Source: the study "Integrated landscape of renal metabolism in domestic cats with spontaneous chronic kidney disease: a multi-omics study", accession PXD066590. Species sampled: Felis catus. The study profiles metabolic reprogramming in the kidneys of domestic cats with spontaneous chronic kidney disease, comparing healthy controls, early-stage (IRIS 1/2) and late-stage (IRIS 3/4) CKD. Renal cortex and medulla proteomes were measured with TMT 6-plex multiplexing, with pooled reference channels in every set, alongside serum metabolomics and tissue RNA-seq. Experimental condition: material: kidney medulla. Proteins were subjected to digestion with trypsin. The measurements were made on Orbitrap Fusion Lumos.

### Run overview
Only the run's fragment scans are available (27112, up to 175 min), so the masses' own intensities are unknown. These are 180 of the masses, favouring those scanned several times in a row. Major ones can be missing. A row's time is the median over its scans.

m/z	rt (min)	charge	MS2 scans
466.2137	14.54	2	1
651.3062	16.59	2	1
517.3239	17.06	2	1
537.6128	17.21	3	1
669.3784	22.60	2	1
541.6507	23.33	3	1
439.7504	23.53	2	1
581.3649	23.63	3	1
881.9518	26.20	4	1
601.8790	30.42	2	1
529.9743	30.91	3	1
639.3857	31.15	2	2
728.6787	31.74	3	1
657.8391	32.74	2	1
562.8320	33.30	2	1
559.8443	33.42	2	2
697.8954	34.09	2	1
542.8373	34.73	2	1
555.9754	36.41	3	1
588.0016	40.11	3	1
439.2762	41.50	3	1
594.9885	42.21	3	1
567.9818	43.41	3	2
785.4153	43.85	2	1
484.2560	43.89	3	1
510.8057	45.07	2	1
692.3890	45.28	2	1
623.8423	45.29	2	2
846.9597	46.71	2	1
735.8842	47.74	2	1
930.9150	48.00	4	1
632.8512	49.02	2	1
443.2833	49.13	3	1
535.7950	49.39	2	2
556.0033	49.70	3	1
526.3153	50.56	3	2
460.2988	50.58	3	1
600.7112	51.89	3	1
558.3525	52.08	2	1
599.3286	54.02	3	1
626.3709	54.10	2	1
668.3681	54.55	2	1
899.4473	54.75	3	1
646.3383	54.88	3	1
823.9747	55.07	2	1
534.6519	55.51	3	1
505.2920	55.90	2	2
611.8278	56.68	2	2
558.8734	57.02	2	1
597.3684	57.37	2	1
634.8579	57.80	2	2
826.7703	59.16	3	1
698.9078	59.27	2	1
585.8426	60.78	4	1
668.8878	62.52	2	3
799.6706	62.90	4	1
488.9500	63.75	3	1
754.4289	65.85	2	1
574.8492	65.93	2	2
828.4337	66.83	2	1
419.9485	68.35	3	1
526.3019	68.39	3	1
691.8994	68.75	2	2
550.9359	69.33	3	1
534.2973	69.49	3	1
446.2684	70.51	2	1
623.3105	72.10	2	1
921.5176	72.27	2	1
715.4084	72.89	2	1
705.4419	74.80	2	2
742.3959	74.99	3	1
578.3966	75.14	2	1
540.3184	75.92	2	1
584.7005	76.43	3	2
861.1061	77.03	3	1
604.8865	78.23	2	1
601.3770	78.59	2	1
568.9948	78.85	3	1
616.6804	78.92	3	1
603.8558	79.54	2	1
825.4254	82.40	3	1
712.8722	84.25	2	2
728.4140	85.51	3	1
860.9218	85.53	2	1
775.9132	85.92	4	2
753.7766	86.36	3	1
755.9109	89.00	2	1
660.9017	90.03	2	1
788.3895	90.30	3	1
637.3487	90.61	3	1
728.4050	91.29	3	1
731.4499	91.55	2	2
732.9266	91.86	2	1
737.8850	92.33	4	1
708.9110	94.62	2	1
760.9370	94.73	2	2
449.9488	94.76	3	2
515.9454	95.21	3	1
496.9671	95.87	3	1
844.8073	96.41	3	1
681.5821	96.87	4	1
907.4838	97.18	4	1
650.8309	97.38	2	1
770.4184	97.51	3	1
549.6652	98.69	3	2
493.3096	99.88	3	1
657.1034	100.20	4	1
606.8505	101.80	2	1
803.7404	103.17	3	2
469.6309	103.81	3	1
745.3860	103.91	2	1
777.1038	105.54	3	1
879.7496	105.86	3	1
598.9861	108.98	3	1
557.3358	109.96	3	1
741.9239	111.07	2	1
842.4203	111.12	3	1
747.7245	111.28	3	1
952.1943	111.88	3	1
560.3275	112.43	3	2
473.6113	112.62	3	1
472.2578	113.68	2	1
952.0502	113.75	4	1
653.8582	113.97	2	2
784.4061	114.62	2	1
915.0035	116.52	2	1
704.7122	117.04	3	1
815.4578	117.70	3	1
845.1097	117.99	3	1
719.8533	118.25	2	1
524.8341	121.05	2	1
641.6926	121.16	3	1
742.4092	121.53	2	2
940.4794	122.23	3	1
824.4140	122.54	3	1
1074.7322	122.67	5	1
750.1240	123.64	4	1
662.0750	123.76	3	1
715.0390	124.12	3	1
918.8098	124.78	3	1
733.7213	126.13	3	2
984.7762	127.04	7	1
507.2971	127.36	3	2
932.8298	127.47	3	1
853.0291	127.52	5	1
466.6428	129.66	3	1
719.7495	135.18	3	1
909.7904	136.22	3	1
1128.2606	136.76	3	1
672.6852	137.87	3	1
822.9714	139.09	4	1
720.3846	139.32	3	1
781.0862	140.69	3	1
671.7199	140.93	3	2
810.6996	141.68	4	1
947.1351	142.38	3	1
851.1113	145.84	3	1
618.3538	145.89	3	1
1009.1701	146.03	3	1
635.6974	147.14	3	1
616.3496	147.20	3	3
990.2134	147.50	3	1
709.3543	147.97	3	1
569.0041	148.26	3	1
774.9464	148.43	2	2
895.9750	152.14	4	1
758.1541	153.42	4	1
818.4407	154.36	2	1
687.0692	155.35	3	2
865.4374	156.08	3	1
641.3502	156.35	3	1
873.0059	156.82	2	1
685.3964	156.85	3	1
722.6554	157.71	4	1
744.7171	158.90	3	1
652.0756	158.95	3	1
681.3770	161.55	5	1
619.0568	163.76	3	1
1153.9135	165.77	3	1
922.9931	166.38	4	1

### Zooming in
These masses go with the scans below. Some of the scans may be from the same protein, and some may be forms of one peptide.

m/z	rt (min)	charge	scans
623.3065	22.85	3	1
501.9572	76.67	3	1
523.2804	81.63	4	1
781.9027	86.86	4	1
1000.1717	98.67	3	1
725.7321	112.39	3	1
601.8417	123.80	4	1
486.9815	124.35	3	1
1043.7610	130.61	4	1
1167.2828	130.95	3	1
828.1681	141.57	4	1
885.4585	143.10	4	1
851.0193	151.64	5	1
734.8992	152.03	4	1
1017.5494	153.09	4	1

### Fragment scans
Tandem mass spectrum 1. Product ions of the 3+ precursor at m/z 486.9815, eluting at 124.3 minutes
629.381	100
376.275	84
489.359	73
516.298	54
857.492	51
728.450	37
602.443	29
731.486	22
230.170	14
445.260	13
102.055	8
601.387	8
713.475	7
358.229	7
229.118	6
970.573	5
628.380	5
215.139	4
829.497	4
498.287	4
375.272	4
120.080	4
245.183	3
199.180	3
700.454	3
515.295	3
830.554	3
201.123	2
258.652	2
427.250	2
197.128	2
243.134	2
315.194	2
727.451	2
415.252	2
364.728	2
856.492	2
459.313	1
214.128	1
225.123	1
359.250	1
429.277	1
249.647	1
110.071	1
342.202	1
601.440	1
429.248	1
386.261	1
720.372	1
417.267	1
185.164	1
Peak annotations: {"y1": 376.28, "y2": 489.36, "y2²⁺": 245.18, "y3": 602.44, "y4": 731.49, "y5": 830.55, "b1": 358.23, "b2": 445.26, "b3": 516.30, "b4": 629.38, "b5": 728.45, "b6": 857.49, "b7": 970.57, "y1-NH3": 359.25, "y4-H2O": 713.48, "b2-H2O": 427.25, "b3-H2O": 498.29, "a2": 417.27, "a4": 601.39, "a5": 700.45, "a6": 829.50, "int VE-CO": 201.12, "int EL-CO": 215.14, "int EL-H2O": 225.12, "int VE": 229.12, "int EL": 243.13, "int LVE": 342.20, "imm. E": 102.06, "tag ion": 230.17}
Proposed peptide: (tmt)-QSALVELLK(tmt)
P(correct): 0.99

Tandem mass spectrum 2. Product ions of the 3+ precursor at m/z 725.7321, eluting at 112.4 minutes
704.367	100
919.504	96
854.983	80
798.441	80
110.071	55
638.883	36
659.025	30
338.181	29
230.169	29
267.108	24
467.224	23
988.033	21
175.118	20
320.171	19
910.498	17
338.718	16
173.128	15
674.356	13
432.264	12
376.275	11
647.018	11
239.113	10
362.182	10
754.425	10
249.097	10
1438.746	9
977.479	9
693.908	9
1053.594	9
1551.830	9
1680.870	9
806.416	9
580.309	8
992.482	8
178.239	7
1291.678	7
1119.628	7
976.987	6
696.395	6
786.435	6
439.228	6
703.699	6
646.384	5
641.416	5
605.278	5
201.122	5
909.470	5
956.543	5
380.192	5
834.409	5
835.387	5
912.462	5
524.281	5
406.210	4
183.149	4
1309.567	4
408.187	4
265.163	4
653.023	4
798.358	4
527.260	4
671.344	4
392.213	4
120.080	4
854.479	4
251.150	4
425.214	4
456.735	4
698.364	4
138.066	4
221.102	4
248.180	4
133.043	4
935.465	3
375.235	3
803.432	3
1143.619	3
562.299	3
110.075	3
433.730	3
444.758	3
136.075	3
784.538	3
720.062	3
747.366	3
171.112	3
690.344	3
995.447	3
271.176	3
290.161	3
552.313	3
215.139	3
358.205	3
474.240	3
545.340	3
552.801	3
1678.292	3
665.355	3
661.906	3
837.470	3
Peak annotations: {"y1": 175.12, "y3": 375.24, "y5": 545.34, "y6": 646.38, "y7": 806.42, "y8": 919.50, "y9²⁺": 638.88, "y10²⁺": 696.40, "y12²⁺": 798.44, "y13²⁺": 854.98, "y15²⁺": 988.03, "y15³⁺": 659.03, "b2": 201.12, "b3": 338.18, "b4": 467.22, "b5": 580.31, "y2-NH3": 271.18, "y3-NH3": 358.21, "y14-H2O²⁺": 910.50, "b3-H2O": 320.17, "b5-H2O": 562.30, "a2": 173.13, "a4": 439.23, "a5": 552.31, "int VA": 171.11, "int HE-CO": 239.11, "int HE-H2O": 249.10, "int LH": 251.15, "int HE": 267.11, "int LHE-H2O": 362.18, "int LHE": 380.19, "int LC(cam)TV": 474.24, "int HELF": 527.26, "imm. H": 110.07, "imm. F": 120.08, "imm. C(cam)": 133.04, "tag ion": 230.17}
Proposed peptide: SLHELFGDK(tmt)LC(cam)TVASLR
P(correct): 0.99

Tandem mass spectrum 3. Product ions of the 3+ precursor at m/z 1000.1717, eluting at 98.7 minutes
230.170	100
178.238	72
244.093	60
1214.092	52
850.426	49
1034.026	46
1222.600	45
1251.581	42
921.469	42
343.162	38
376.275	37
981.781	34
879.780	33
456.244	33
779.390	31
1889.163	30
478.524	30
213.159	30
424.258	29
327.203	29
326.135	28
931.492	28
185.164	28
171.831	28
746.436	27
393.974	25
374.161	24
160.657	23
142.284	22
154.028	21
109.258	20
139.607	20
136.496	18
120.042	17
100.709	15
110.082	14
Peak annotations: {"y1": 376.28, "y4": 779.39, "y5": 850.43, "y6": 921.47, "y9": 1251.58, "y15²⁺": 1034.03, "y18²⁺": 1222.60, "b2": 213.16, "b3": 327.20, "b4": 456.24, "y18-NH3²⁺": 1214.09, "a2": 185.16, "int VNE": 343.16, "tag ion": 230.17}
Proposed peptide: LVNEVTEFAK(tmt)GC(cam)VADQSAANC(cam)EK(tmt)
P(correct): 0.90

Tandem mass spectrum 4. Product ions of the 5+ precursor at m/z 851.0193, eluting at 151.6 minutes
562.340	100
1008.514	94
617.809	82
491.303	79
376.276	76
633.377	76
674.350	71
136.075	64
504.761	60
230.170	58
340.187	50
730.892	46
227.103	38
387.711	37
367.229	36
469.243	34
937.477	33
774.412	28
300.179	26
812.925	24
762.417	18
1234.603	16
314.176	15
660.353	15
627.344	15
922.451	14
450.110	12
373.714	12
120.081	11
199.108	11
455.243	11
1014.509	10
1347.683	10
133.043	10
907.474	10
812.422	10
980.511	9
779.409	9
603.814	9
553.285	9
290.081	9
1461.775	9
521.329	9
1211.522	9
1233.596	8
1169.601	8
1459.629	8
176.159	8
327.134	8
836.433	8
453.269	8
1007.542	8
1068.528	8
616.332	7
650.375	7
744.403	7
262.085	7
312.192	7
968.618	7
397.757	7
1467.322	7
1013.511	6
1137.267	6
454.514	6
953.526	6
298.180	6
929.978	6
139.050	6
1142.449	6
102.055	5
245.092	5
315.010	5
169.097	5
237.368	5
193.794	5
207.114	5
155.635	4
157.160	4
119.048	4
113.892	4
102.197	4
Peak annotations: {"y1": 376.28, "y2": 491.30, "y3": 562.34, "y4": 633.38, "y5": 762.42, "y6": 922.45, "y8": 1211.52, "y10": 1459.63, "y14²⁺": 1068.53, "b1": 367.23, "b3": 627.34, "b3²⁺": 314.18, "b4": 774.41, "b4²⁺": 387.71, "b5": 937.48, "b5²⁺": 469.24, "b6": 1008.51, "b6²⁺": 504.76, "b7²⁺": 553.29, "b8": 1234.60, "b8²⁺": 617.81, "b9": 1347.68, "b9²⁺": 674.35, "b10²⁺": 730.89, "b11²⁺": 812.42, "b20³⁺": 980.51, "y5-H2O": 744.40, "int AP": 169.10, "int PE-CO": 199.11, "int PE": 227.10, "int EC(cam)-CO": 262.09, "int EC(cam)": 290.08, "int YY": 327.13, "int PEL": 340.19, "int EC(cam)C(cam)": 450.11, "int PELL": 453.27, "int YK(tmt)": 521.33, "int PELLY": 616.33, "int EYK(tmt)": 650.38, "int EEYK(tmt)": 779.41, "imm. E": 102.06, "imm. F": 120.08, "imm. C(cam)": 133.04, "imm. Y": 136.08, "tag ion": 230.17}
Proposed peptide: (tmt)-HPYFYAPELLYYAEEYK(tmt)GVFTEC(cam)C(cam)EAADK(tmt)
P(correct): 0.99

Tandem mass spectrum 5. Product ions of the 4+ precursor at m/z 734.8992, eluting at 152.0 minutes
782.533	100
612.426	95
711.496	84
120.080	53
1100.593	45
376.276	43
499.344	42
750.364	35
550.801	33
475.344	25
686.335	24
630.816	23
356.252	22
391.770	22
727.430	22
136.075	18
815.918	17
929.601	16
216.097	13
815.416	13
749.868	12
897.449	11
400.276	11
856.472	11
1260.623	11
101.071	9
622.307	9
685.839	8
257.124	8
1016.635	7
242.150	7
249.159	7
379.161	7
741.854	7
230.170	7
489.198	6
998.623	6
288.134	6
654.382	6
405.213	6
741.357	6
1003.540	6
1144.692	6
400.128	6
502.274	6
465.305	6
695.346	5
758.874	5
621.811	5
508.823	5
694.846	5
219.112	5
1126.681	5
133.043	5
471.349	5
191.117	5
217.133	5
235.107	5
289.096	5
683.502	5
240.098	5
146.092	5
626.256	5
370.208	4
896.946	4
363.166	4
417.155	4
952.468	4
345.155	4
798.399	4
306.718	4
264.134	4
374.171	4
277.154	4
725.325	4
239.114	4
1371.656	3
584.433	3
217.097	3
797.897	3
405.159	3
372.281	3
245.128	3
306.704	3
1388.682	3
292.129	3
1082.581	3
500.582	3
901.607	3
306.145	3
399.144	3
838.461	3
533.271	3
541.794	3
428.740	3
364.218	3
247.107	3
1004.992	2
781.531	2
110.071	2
Peak annotations: {"y1": 376.28, "y2": 475.34, "y3²⁺": 306.70, "y4": 727.43, "y4²⁺": 364.22, "y5": 856.47, "y5²⁺": 428.74, "y6": 1003.54, "y6²⁺": 502.27, "y7": 1100.59, "y7²⁺": 550.80, "y8": 1260.62, "y8²⁺": 630.82, "y9": 1388.68, "y9²⁺": 694.85, "y10²⁺": 758.87, "y11²⁺": 815.42, "y12²⁺": 896.95, "b2": 400.28, "b3": 499.34, "b4": 612.43, "b5": 711.50, "b6": 782.53, "b7": 929.60, "b8": 1016.64, "b9": 1144.69, "y5-H2O": 838.46, "y7-H2O": 1082.58, "y7-H2O²⁺": 541.79, "y8-H2O²⁺": 621.81, "y8-NH3²⁺": 622.31, "y9-NH3": 1371.66, "y9-H2O²⁺": 685.84, "y9-NH3²⁺": 686.34, "y10-H2O²⁺": 749.87, "y10-NH3²⁺": 750.36, "y13-NH3²⁺": 952.47, "b8-H2O": 998.62, "b9-H2O": 1126.68, "a2": 372.28, "a3": 471.35, "a4": 584.43, "a5": 683.50, "a7": 901.61, "int AF-CO": 191.12, "int SQ": 216.10, "int FS-H2O": 217.10, "int PF-CO": 217.13, "int AF": 219.11, "int FS": 235.11, "int LQ": 242.15, "int PF": 245.13, "int YL-CO": 249.16, "int QQ": 257.12, "int QY-CO": 264.13, "int YL": 277.15, "int AFS-H2O": 288.13, "int QC(cam)": 289.10, "int QY": 292.13, "int AFS": 306.15, "int FSQ-H2O": 345.16, "int FSQ": 363.17, "int LQQ": 370.21, "int PFE": 374.17, "int SQY": 379.16, "int C(cam)PF": 405.16, "int QYL": 405.21, "int QQC(cam)": 417.16, "int PFED": 489.20, "int QYLQ": 533.27, "int PFEDH": 626.26, "int PFEDHV": 725.33, "imm. Q": 101.07, "imm. H": 110.07, "imm. F": 120.08, "imm. C(cam)": 133.04, "imm. Y": 136.08, "tag ion": 230.17, "y9²⁺+i": 695.35, "y11²⁺+i": 815.92}
Proposed peptide: (tmt)-GLVLVAFSQYLQQC(cam)PFEDHVK(tmt)
P(correct): 0.99

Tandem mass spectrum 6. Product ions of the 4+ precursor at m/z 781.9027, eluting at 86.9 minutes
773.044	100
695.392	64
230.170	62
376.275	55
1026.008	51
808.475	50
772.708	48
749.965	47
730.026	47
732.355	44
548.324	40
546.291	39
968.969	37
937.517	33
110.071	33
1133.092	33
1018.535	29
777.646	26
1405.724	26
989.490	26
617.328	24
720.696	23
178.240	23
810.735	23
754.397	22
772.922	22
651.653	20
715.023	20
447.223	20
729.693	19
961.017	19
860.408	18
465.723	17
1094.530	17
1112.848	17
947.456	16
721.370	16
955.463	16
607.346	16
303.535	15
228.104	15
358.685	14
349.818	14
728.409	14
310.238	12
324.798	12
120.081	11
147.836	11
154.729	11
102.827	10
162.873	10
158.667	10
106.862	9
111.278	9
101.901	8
Peak annotations: {"y1": 376.28, "y3": 548.32, "y4": 695.39, "y5": 808.48, "y6": 937.52, "y12²⁺": 961.02, "b2": 447.22, "b3": 546.29, "b4": 617.33, "b5": 732.36, "b6": 860.41, "b14²⁺": 968.97, "b16³⁺": 729.69, "b17³⁺": 772.71, "imm. H": 110.07, "imm. F": 120.08, "tag ion": 230.17, "b16³⁺+i": 730.03, "b17³⁺+i": 773.04}
Proposed peptide: (tmt)-GC(cam)VADQSAANC(cam)EK(tmt)SLHELFGDK(tmt) with an M+1 precursor
P(correct): 0.90
Other candidates: (tmt)-GC(cam)VADQSAAN(deam)C(cam)EK(tmt)SLHELFGDK(tmt) (confidence 0.10)
Either deamidation, or the instrument picked a heavier isotope.

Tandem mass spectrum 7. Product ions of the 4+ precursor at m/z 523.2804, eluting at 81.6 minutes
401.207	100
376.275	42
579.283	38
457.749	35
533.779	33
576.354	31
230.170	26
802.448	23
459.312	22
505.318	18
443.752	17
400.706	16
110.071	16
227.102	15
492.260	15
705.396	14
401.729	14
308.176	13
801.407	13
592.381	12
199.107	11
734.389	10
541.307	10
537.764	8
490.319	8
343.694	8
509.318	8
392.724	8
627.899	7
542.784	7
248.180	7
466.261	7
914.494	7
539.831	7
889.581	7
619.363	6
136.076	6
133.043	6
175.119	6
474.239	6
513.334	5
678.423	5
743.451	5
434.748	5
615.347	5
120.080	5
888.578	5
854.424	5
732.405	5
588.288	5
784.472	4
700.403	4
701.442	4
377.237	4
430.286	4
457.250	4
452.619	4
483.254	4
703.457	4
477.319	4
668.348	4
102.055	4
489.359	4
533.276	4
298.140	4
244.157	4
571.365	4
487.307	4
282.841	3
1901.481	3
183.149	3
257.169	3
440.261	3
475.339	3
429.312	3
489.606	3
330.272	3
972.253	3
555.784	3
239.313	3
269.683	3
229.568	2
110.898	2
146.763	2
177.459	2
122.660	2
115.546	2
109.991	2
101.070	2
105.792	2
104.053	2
Peak annotations: {"y1": 376.28, "y2": 505.32, "y3": 576.35, "y4": 705.40, "y5": 802.45, "y5²⁺": 401.73, "b3": 615.35, "b3²⁺": 308.18, "b4²⁺": 343.69, "b5": 801.41, "b5²⁺": 401.21, "b6": 914.49, "b6²⁺": 457.75, "b7²⁺": 537.76, "b8²⁺": 588.29, "y2-H2O": 487.31, "y2-H2O²⁺": 244.16, "y5-H2O²⁺": 392.72, "b8-H2O²⁺": 579.28, "int PE-CO": 199.11, "int PE": 227.10, "int PEA": 298.14, "imm. E": 102.06, "imm. H": 110.07, "imm. F": 120.08, "imm. C(cam)": 133.04, "tag ion": 230.17}
Proposed peptide: (tmt)-TFHADLC(cam)TLPEAEK(tmt)
P(correct): 0.98

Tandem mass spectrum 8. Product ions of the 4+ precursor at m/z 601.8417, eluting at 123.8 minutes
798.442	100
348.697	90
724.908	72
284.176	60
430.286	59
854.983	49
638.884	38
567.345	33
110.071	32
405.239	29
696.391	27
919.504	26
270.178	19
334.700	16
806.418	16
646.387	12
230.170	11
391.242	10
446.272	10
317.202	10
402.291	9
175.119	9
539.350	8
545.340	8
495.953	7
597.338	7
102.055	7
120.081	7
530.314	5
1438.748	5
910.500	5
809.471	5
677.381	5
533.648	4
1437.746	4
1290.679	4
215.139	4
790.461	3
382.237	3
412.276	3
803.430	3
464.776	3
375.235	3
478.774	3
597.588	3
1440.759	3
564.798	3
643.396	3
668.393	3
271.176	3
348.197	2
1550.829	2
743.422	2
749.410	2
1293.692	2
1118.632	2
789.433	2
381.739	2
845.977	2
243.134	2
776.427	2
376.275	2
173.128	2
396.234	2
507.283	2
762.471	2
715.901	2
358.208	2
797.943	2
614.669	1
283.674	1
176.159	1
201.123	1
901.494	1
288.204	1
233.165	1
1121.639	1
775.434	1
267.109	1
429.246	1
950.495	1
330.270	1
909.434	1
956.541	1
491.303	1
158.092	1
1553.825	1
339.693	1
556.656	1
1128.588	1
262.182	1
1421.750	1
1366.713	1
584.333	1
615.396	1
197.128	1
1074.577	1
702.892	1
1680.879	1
Compared with scan 2, the neutral mass is about 229.16 Da heavier. The peaks in common include scan 2's y3, y5, y6, y7, y8, y9²⁺, y12²⁺ and y13²⁺. Moved by the same mass: scan 2's b2 to 430.29, b3 to 567.35, b4 to 696.39, b5 to 809.47.
Peak annotations: {"y1": 175.12, "y2": 288.20, "y3": 375.24, "y4": 446.27, "y5": 545.34, "y6": 646.39, "y7": 806.42, "y8": 919.50, "y9²⁺": 638.88, "y11²⁺": 724.91, "y12²⁺": 798.44, "y13²⁺": 854.98, "b1": 317.20, "b2": 430.29, "b3": 567.35, "b3²⁺": 284.18, "b4": 696.39, "b4²⁺": 348.70, "b5": 809.47, "b5²⁺": 405.24, "b6": 956.54, "b6²⁺": 478.77, "b7²⁺": 507.28, "b8": 1128.59, "b8²⁺": 564.80, "b9²⁺": 743.42, "b9³⁺": 495.95, "b10³⁺": 533.65, "b14³⁺": 677.38, "y1-NH3": 158.09, "y2-NH3": 271.18, "y3-NH3": 358.21, "y4-NH3": 429.25, "y8-H2O": 901.49, "y11-H2O²⁺": 715.90, "y12-H2O²⁺": 789.43, "y13-H2O²⁺": 845.98, "y14-H2O²⁺": 910.50, "b2-H2O": 412.28, "b4-H2O²⁺": 339.69, "b5-H2O²⁺": 396.23, "a2": 402.29, "a3": 539.35, "a4": 668.39, "precursor-H2O⁴⁺": 597.34, "precursor-NH3⁴⁺": 597.59, "int TV-CO": 173.13, "int TV": 201.12, "int EL-CO": 215.14, "int EL": 243.13, "int HE": 267.11, "int GDK(tmt)": 530.31, "int GDK(tmt)L": 643.40, "imm. E": 102.06, "imm. H": 110.07, "imm. F": 120.08, "tag ion": 230.17}
Proposed peptide: (tmt)-SLHELFGDK(tmt)LC(cam)TVASLR
P(correct): 0.99

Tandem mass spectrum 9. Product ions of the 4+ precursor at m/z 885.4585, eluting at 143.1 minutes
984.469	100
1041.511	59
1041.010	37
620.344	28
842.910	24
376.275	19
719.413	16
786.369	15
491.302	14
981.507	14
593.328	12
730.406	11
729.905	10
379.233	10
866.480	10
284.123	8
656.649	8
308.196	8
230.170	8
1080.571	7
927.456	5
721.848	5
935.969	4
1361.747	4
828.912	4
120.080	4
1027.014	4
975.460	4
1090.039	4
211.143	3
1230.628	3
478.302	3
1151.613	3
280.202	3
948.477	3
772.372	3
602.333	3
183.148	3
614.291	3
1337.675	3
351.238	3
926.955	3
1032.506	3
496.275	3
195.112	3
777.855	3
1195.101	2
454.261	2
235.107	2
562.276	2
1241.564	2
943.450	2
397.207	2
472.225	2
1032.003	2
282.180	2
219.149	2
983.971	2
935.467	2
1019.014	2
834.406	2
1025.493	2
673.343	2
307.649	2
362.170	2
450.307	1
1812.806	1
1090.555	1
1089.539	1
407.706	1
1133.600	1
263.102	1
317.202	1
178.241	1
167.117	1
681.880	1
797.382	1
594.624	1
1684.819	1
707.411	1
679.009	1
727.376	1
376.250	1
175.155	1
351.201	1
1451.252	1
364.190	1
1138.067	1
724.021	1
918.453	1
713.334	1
Peak annotations: {"y1": 376.28, "y2": 491.30, "y3": 620.34, "y4": 719.41, "y5": 866.48, "y6": 981.51, "y7": 1080.57, "y8": 1151.61, "y10": 1361.75, "y11²⁺": 729.91, "b1": 317.20, "b2": 454.26, "b3": 614.29, "b3²⁺": 307.65, "b4": 727.38, "b4²⁺": 364.19, "b5²⁺": 407.71, "b6": 943.45, "b6²⁺": 472.23, "b10²⁺": 721.85, "b11²⁺": 786.37, "b12": 1684.82, "b12²⁺": 842.91, "b12³⁺": 562.28, "b13³⁺": 594.62, "b14²⁺": 926.96, "b15²⁺": 984.47, "b15³⁺": 656.65, "b16²⁺": 1041.01, "b17²⁺": 1089.54, "b18²⁺": 1138.07, "y3-H2O": 602.33, "y4-H2O²⁺": 351.20, "y8-H2O": 1133.60, "b10-NH3²⁺": 713.33, "b11-NH3²⁺": 777.86, "b15-H2O²⁺": 975.46, "b16-H2O²⁺": 1032.00, "b16-NH3²⁺": 1032.51, "int PP-CO": 167.12, "int LP-CO": 183.15, "int PP": 195.11, "int LP": 211.14, "int DF-CO": 235.11, "int DF": 263.10, "int LPA": 282.18, "int PAD": 284.12, "int LPP": 308.20, "int VDF": 362.17, "int PPLA": 379.23, "int LPAD": 397.21, "int PPLAV": 478.30, "int PLAVD": 496.28, "int PPLAVD": 593.33, "imm. F": 120.08, "tag ion": 230.17, "y11²⁺+i": 730.41, "b14²⁺+i": 927.46, "b16²⁺+i": 1041.51, "b17²⁺+i": 1090.04}
Proposed peptide: (tmt)-SHC(cam)ISEVERDELPADLPPLAVDFVEDK(tmt)
P(correct): 0.99

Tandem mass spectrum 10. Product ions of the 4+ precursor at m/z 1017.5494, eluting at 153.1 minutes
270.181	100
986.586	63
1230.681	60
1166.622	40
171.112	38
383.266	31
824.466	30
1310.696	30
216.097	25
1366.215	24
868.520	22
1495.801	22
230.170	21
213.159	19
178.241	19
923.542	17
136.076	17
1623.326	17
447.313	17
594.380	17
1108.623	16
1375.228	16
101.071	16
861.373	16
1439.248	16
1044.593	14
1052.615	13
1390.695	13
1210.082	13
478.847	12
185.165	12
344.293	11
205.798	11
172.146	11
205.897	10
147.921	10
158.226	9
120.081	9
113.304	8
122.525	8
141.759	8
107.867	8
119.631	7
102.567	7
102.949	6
Peak annotations: {"y2": 447.31, "y3": 594.38, "y5": 824.47, "y6": 923.54, "y8": 1166.62, "y11²⁺": 868.52, "y13²⁺": 986.59, "y15²⁺": 1108.62, "y17²⁺": 1230.68, "y18²⁺": 1310.70, "b2": 171.11, "b3": 270.18, "b4": 383.27, "y19-NH3²⁺": 1366.22, "int LV-CO": 185.17, "int LV": 213.16, "int SQ": 216.10, "imm. Q": 101.07, "imm. F": 120.08, "imm. Y": 136.08, "tag ion": 230.17}
Proposed peptide: GLVLVAFSQYLQQC(cam)PFEDHVK(tmt)LVNEVTEFAK(tmt)
P(correct): 0.90

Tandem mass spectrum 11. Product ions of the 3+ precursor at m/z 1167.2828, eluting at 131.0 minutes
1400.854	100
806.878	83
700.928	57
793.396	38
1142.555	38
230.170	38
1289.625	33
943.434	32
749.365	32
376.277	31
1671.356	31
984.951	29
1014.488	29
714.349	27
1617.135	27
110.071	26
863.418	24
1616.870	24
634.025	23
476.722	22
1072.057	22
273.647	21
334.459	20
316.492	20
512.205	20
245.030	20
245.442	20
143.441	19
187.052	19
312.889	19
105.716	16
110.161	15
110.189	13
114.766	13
Peak annotations: {"y1": 376.28, "y8": 1400.85, "y8²⁺": 700.93, "b5": 793.40, "b8": 1142.56, "b9": 1289.63, "b11²⁺": 749.37, "b12²⁺": 806.88, "b13²⁺": 863.42, "b14²⁺": 943.43, "b15-H2O²⁺": 984.95, "imm. H": 110.07, "tag ion": 230.17}
Proposed peptide: (tmt)-EFSAETFTFHADLC(cam)TLPEAEK(tmt)QIK(tmt)
P(correct): 0.90

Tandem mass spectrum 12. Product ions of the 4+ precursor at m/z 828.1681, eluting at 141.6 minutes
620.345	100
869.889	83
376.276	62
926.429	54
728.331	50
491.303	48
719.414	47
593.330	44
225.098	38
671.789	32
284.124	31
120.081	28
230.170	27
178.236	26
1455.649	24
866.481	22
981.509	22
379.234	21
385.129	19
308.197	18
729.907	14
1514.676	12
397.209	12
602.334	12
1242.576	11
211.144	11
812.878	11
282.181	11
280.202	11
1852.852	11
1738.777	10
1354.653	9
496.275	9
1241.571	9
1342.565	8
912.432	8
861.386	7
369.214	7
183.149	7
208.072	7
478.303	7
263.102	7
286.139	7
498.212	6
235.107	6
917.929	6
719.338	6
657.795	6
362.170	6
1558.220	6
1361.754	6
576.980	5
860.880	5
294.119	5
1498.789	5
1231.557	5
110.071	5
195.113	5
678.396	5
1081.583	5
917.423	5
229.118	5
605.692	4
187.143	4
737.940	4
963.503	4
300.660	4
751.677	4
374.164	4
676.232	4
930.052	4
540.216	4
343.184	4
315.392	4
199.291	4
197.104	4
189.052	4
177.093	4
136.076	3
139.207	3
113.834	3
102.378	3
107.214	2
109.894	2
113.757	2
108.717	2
Against scan 9, the neutral mass is about 229.16 Da lighter. Recurring here: scan 9's y1, y2, y3, y4, y5, y6, y10 and y11²⁺. Moved by the same mass, divided by the ion's charge: scan 9's b2 to 225.10, b3 to 385.13, b4 to 498.21, b11²⁺ to 671.79, b12 to 1455.65.
Peak annotations: {"y1": 376.28, "y2": 491.30, "y3": 620.35, "y4": 719.41, "y5": 866.48, "y6": 981.51, "y10": 1361.75, "y11²⁺": 729.91, "b2": 225.10, "b3": 385.13, "b4": 498.21, "b11": 1342.57, "b11²⁺": 671.79, "b12": 1455.65, "b12²⁺": 728.33, "b15": 1738.78, "b15²⁺": 869.89, "b16²⁺": 926.43, "y3-H2O": 602.33, "y6-H2O": 963.50, "b5-H2O²⁺": 284.12, "b15-H2O²⁺": 860.88, "b16-H2O²⁺": 917.42, "a2": 197.10, "int LP-CO": 183.15, "int PP": 195.11, "int LP": 211.14, "int EV": 229.12, "int DF-CO": 235.11, "int DF": 263.10, "int LPA": 282.18, "int AVD": 286.14, "int LPP": 308.20, "int VDF": 362.17, "int PPLA": 379.23, "int LPAD": 397.21, "int PPLAV": 478.30, "int PLAVD": 496.28, "int PPLAVD": 593.33, "imm. H": 110.07, "imm. F": 120.08, "tag ion": 230.17, "b15-H2O²⁺+i": 861.39, "b16-H2O²⁺+i": 917.93}
Proposed peptide: SHC(cam)ISEVERDELPADLPPLAVDFVEDK(tmt)
P(correct): 0.99

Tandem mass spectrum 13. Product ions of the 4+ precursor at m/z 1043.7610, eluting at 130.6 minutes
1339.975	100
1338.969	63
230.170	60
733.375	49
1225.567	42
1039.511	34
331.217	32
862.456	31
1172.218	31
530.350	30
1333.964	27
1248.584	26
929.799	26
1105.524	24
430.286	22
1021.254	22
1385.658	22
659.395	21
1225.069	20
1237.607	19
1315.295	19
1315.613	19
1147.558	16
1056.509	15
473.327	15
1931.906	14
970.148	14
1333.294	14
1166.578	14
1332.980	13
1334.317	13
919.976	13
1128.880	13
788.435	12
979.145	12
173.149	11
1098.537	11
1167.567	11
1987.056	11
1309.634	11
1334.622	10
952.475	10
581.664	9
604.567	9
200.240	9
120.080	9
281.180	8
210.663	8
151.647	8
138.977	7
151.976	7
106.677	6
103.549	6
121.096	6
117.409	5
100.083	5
Peak annotations: {"y2": 473.33, "y3": 530.35, "y4": 659.40, "y5": 788.44, "y8": 1166.58, "y9": 1237.61, "y11²⁺": 862.46, "y12²⁺": 919.98, "y18³⁺": 929.80, "b1": 331.22, "b2": 430.29, "b5": 733.38, "b11": 1385.66, "b17²⁺": 1167.57, "b18²⁺": 1225.07, "b20³⁺": 979.15, "b24³⁺": 1128.88, "precursor-NH3⁴⁺": 1039.51, "imm. F": 120.08, "tag ion": 230.17, "b18²⁺+i": 1225.57}
Proposed peptide: (tmt)-TVMGDFGSFVDK(tmt)C(cam)C(cam)AAEDK(tmt)EAC(cam)FAEEGPK(tmt)
P(correct): 0.90

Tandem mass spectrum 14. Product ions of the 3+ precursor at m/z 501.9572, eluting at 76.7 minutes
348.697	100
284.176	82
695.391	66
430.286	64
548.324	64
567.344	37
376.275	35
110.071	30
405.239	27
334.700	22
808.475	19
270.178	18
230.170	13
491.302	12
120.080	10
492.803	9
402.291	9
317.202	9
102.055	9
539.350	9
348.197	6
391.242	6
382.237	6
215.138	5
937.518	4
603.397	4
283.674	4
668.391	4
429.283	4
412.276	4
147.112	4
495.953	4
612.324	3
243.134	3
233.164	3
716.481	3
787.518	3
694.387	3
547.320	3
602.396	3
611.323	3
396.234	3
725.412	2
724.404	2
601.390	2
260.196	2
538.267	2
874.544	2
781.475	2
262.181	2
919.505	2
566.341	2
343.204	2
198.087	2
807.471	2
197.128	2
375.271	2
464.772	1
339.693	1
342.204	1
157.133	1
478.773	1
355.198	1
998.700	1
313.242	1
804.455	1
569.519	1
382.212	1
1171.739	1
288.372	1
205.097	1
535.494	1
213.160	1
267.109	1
Relative to scan 8, this peptide measures about 900.49 Da lighter. Recurring here: scan 8's b1, b2, b3, b3²⁺, b4²⁺, b5²⁺ and b6²⁺. Shifted by that mass, divided by the ion's charge: scan 8's y12²⁺ to 348.20 (y4²⁺ here).
Peak annotations: {"y1": 376.28, "y2": 491.30, "y3": 548.32, "y4": 695.39, "y4²⁺": 348.20, "y5": 808.48, "y6": 937.52, "b1": 317.20, "b2": 430.29, "b3": 567.34, "b3²⁺": 284.18, "b4²⁺": 348.70, "b5²⁺": 405.24, "b6²⁺": 478.77, "y6-H2O": 919.51, "b2-H2O": 412.28, "b4-H2O²⁺": 339.69, "b5-H2O²⁺": 396.23, "a2": 402.29, "a3": 539.35, "precursor-H2O³⁺": 495.95, "int FG": 205.10, "int EL-CO": 215.14, "int EL": 243.13, "int HE": 267.11, "imm. E": 102.06, "imm. H": 110.07, "imm. F": 120.08, "tag ion": 230.17}
Proposed peptide: (tmt)-SLHELFGDK(tmt)
P(correct): 0.99

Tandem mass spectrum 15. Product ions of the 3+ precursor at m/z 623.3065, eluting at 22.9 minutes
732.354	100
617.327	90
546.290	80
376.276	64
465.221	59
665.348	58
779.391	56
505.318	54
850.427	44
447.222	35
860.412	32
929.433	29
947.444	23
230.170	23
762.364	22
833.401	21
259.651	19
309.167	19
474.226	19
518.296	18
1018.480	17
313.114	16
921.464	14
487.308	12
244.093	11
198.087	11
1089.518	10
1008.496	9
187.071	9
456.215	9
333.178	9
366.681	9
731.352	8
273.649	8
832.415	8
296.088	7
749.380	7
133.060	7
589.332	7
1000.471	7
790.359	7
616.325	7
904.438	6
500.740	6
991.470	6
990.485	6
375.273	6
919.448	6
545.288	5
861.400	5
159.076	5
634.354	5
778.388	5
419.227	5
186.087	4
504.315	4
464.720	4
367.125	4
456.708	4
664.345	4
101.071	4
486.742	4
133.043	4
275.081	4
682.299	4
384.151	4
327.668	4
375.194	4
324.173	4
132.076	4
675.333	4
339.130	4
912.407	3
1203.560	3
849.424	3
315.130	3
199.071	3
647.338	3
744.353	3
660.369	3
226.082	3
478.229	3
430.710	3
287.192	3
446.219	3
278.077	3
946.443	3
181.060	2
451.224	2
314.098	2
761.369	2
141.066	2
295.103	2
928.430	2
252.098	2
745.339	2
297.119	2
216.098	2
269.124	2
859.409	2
Compared with scan 3, this peptide measures about 1130.60 Da lighter. Recurring here: scan 3's y1, y4, y5 and y6.
Peak annotations: {"y1": 376.28, "y2": 505.32, "y3": 665.35, "y3²⁺": 333.18, "y4": 779.39, "y5": 850.43, "y6": 921.46, "y7": 1008.50, "b1": 287.19, "b2": 447.22, "b3": 546.29, "b4": 617.33, "b5": 732.35, "b6": 860.41, "b7": 947.44, "b8": 1018.48, "b9": 1089.52, "b10": 1203.56, "y2-H2O": 487.31, "y3-H2O": 647.34, "y3-H2O²⁺": 324.17, "y4-NH3": 762.36, "y5-H2O": 832.42, "y5-NH3": 833.40, "y6-NH3": 904.44, "y7-H2O": 990.49, "y7-NH3": 991.47, "b7-H2O": 929.43, "b8-H2O": 1000.47, "a2": 419.23, "a3": 518.30, "a4": 589.33, "a7": 919.45, "int SA-H2O": 141.07, "int SA": 159.08, "int AN": 186.09, "int AD": 187.07, "int QS-H2O": 198.09, "int QS": 216.10, "int DQ": 244.09, "int NC(cam)": 275.08, "int ADQ": 315.13, "imm. Q": 101.07, "imm. C(cam)": 133.04, "tag ion": 230.17}
Proposed peptide: (tmt)-GC(cam)VADQSAANC(cam)EK(tmt)
P(correct): 0.99

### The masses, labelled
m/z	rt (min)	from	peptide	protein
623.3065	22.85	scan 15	(tmt)-GC(cam)VADQSAANC(cam)EK(tmt)	ALB
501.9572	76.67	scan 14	(tmt)-SLHELFGDK(tmt)	a variant or close relative of ALB
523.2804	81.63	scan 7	(tmt)-TFHADLC(cam)TLPEAEK(tmt)	ALB
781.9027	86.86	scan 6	(tmt)-GC(cam)VADQSAANC(cam)EK(tmt)SLHELFGDK(tmt) with an M+1 precursor	a variant or close relative of ALB
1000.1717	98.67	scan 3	LVNEVTEFAK(tmt)GC(cam)VADQSAANC(cam)EK(tmt)	ALB
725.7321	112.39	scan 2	SLHELFGDK(tmt)LC(cam)TVASLR	a variant or close relative of ALB
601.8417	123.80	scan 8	(tmt)-SLHELFGDK(tmt)LC(cam)TVASLR	a variant or close relative of ALB
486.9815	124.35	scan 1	(tmt)-QSALVELLK(tmt)	ALB
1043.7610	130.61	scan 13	(tmt)-TVMGDFGSFVDK(tmt)C(cam)C(cam)AAEDK(tmt)EAC(cam)FAEEGPK(tmt)	ALB
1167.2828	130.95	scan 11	(tmt)-EFSAETFTFHADLC(cam)TLPEAEK(tmt)QIK(tmt)	ALB
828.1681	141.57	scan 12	SHC(cam)ISEVERDELPADLPPLAVDFVEDK(tmt)	ALB
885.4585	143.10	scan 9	(tmt)-SHC(cam)ISEVERDELPADLPPLAVDFVEDK(tmt)	ALB
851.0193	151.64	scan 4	(tmt)-HPYFYAPELLYYAEEYK(tmt)GVFTEC(cam)C(cam)EAADK(tmt)	ALB
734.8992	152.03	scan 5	(tmt)-GLVLVAFSQYLQQC(cam)PFEDHVK(tmt)	ALB
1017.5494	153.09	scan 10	GLVLVAFSQYLQQC(cam)PFEDHVK(tmt)LVNEVTEFAK(tmt)	ALB

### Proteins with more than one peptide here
- Scans 1, 2, 3, 4, 5, 6, 7, 8, 9, 10, 11, 12, 13, 14 and 15: 13 peptides of Albumin (ALB, P49064) or of its close relatives.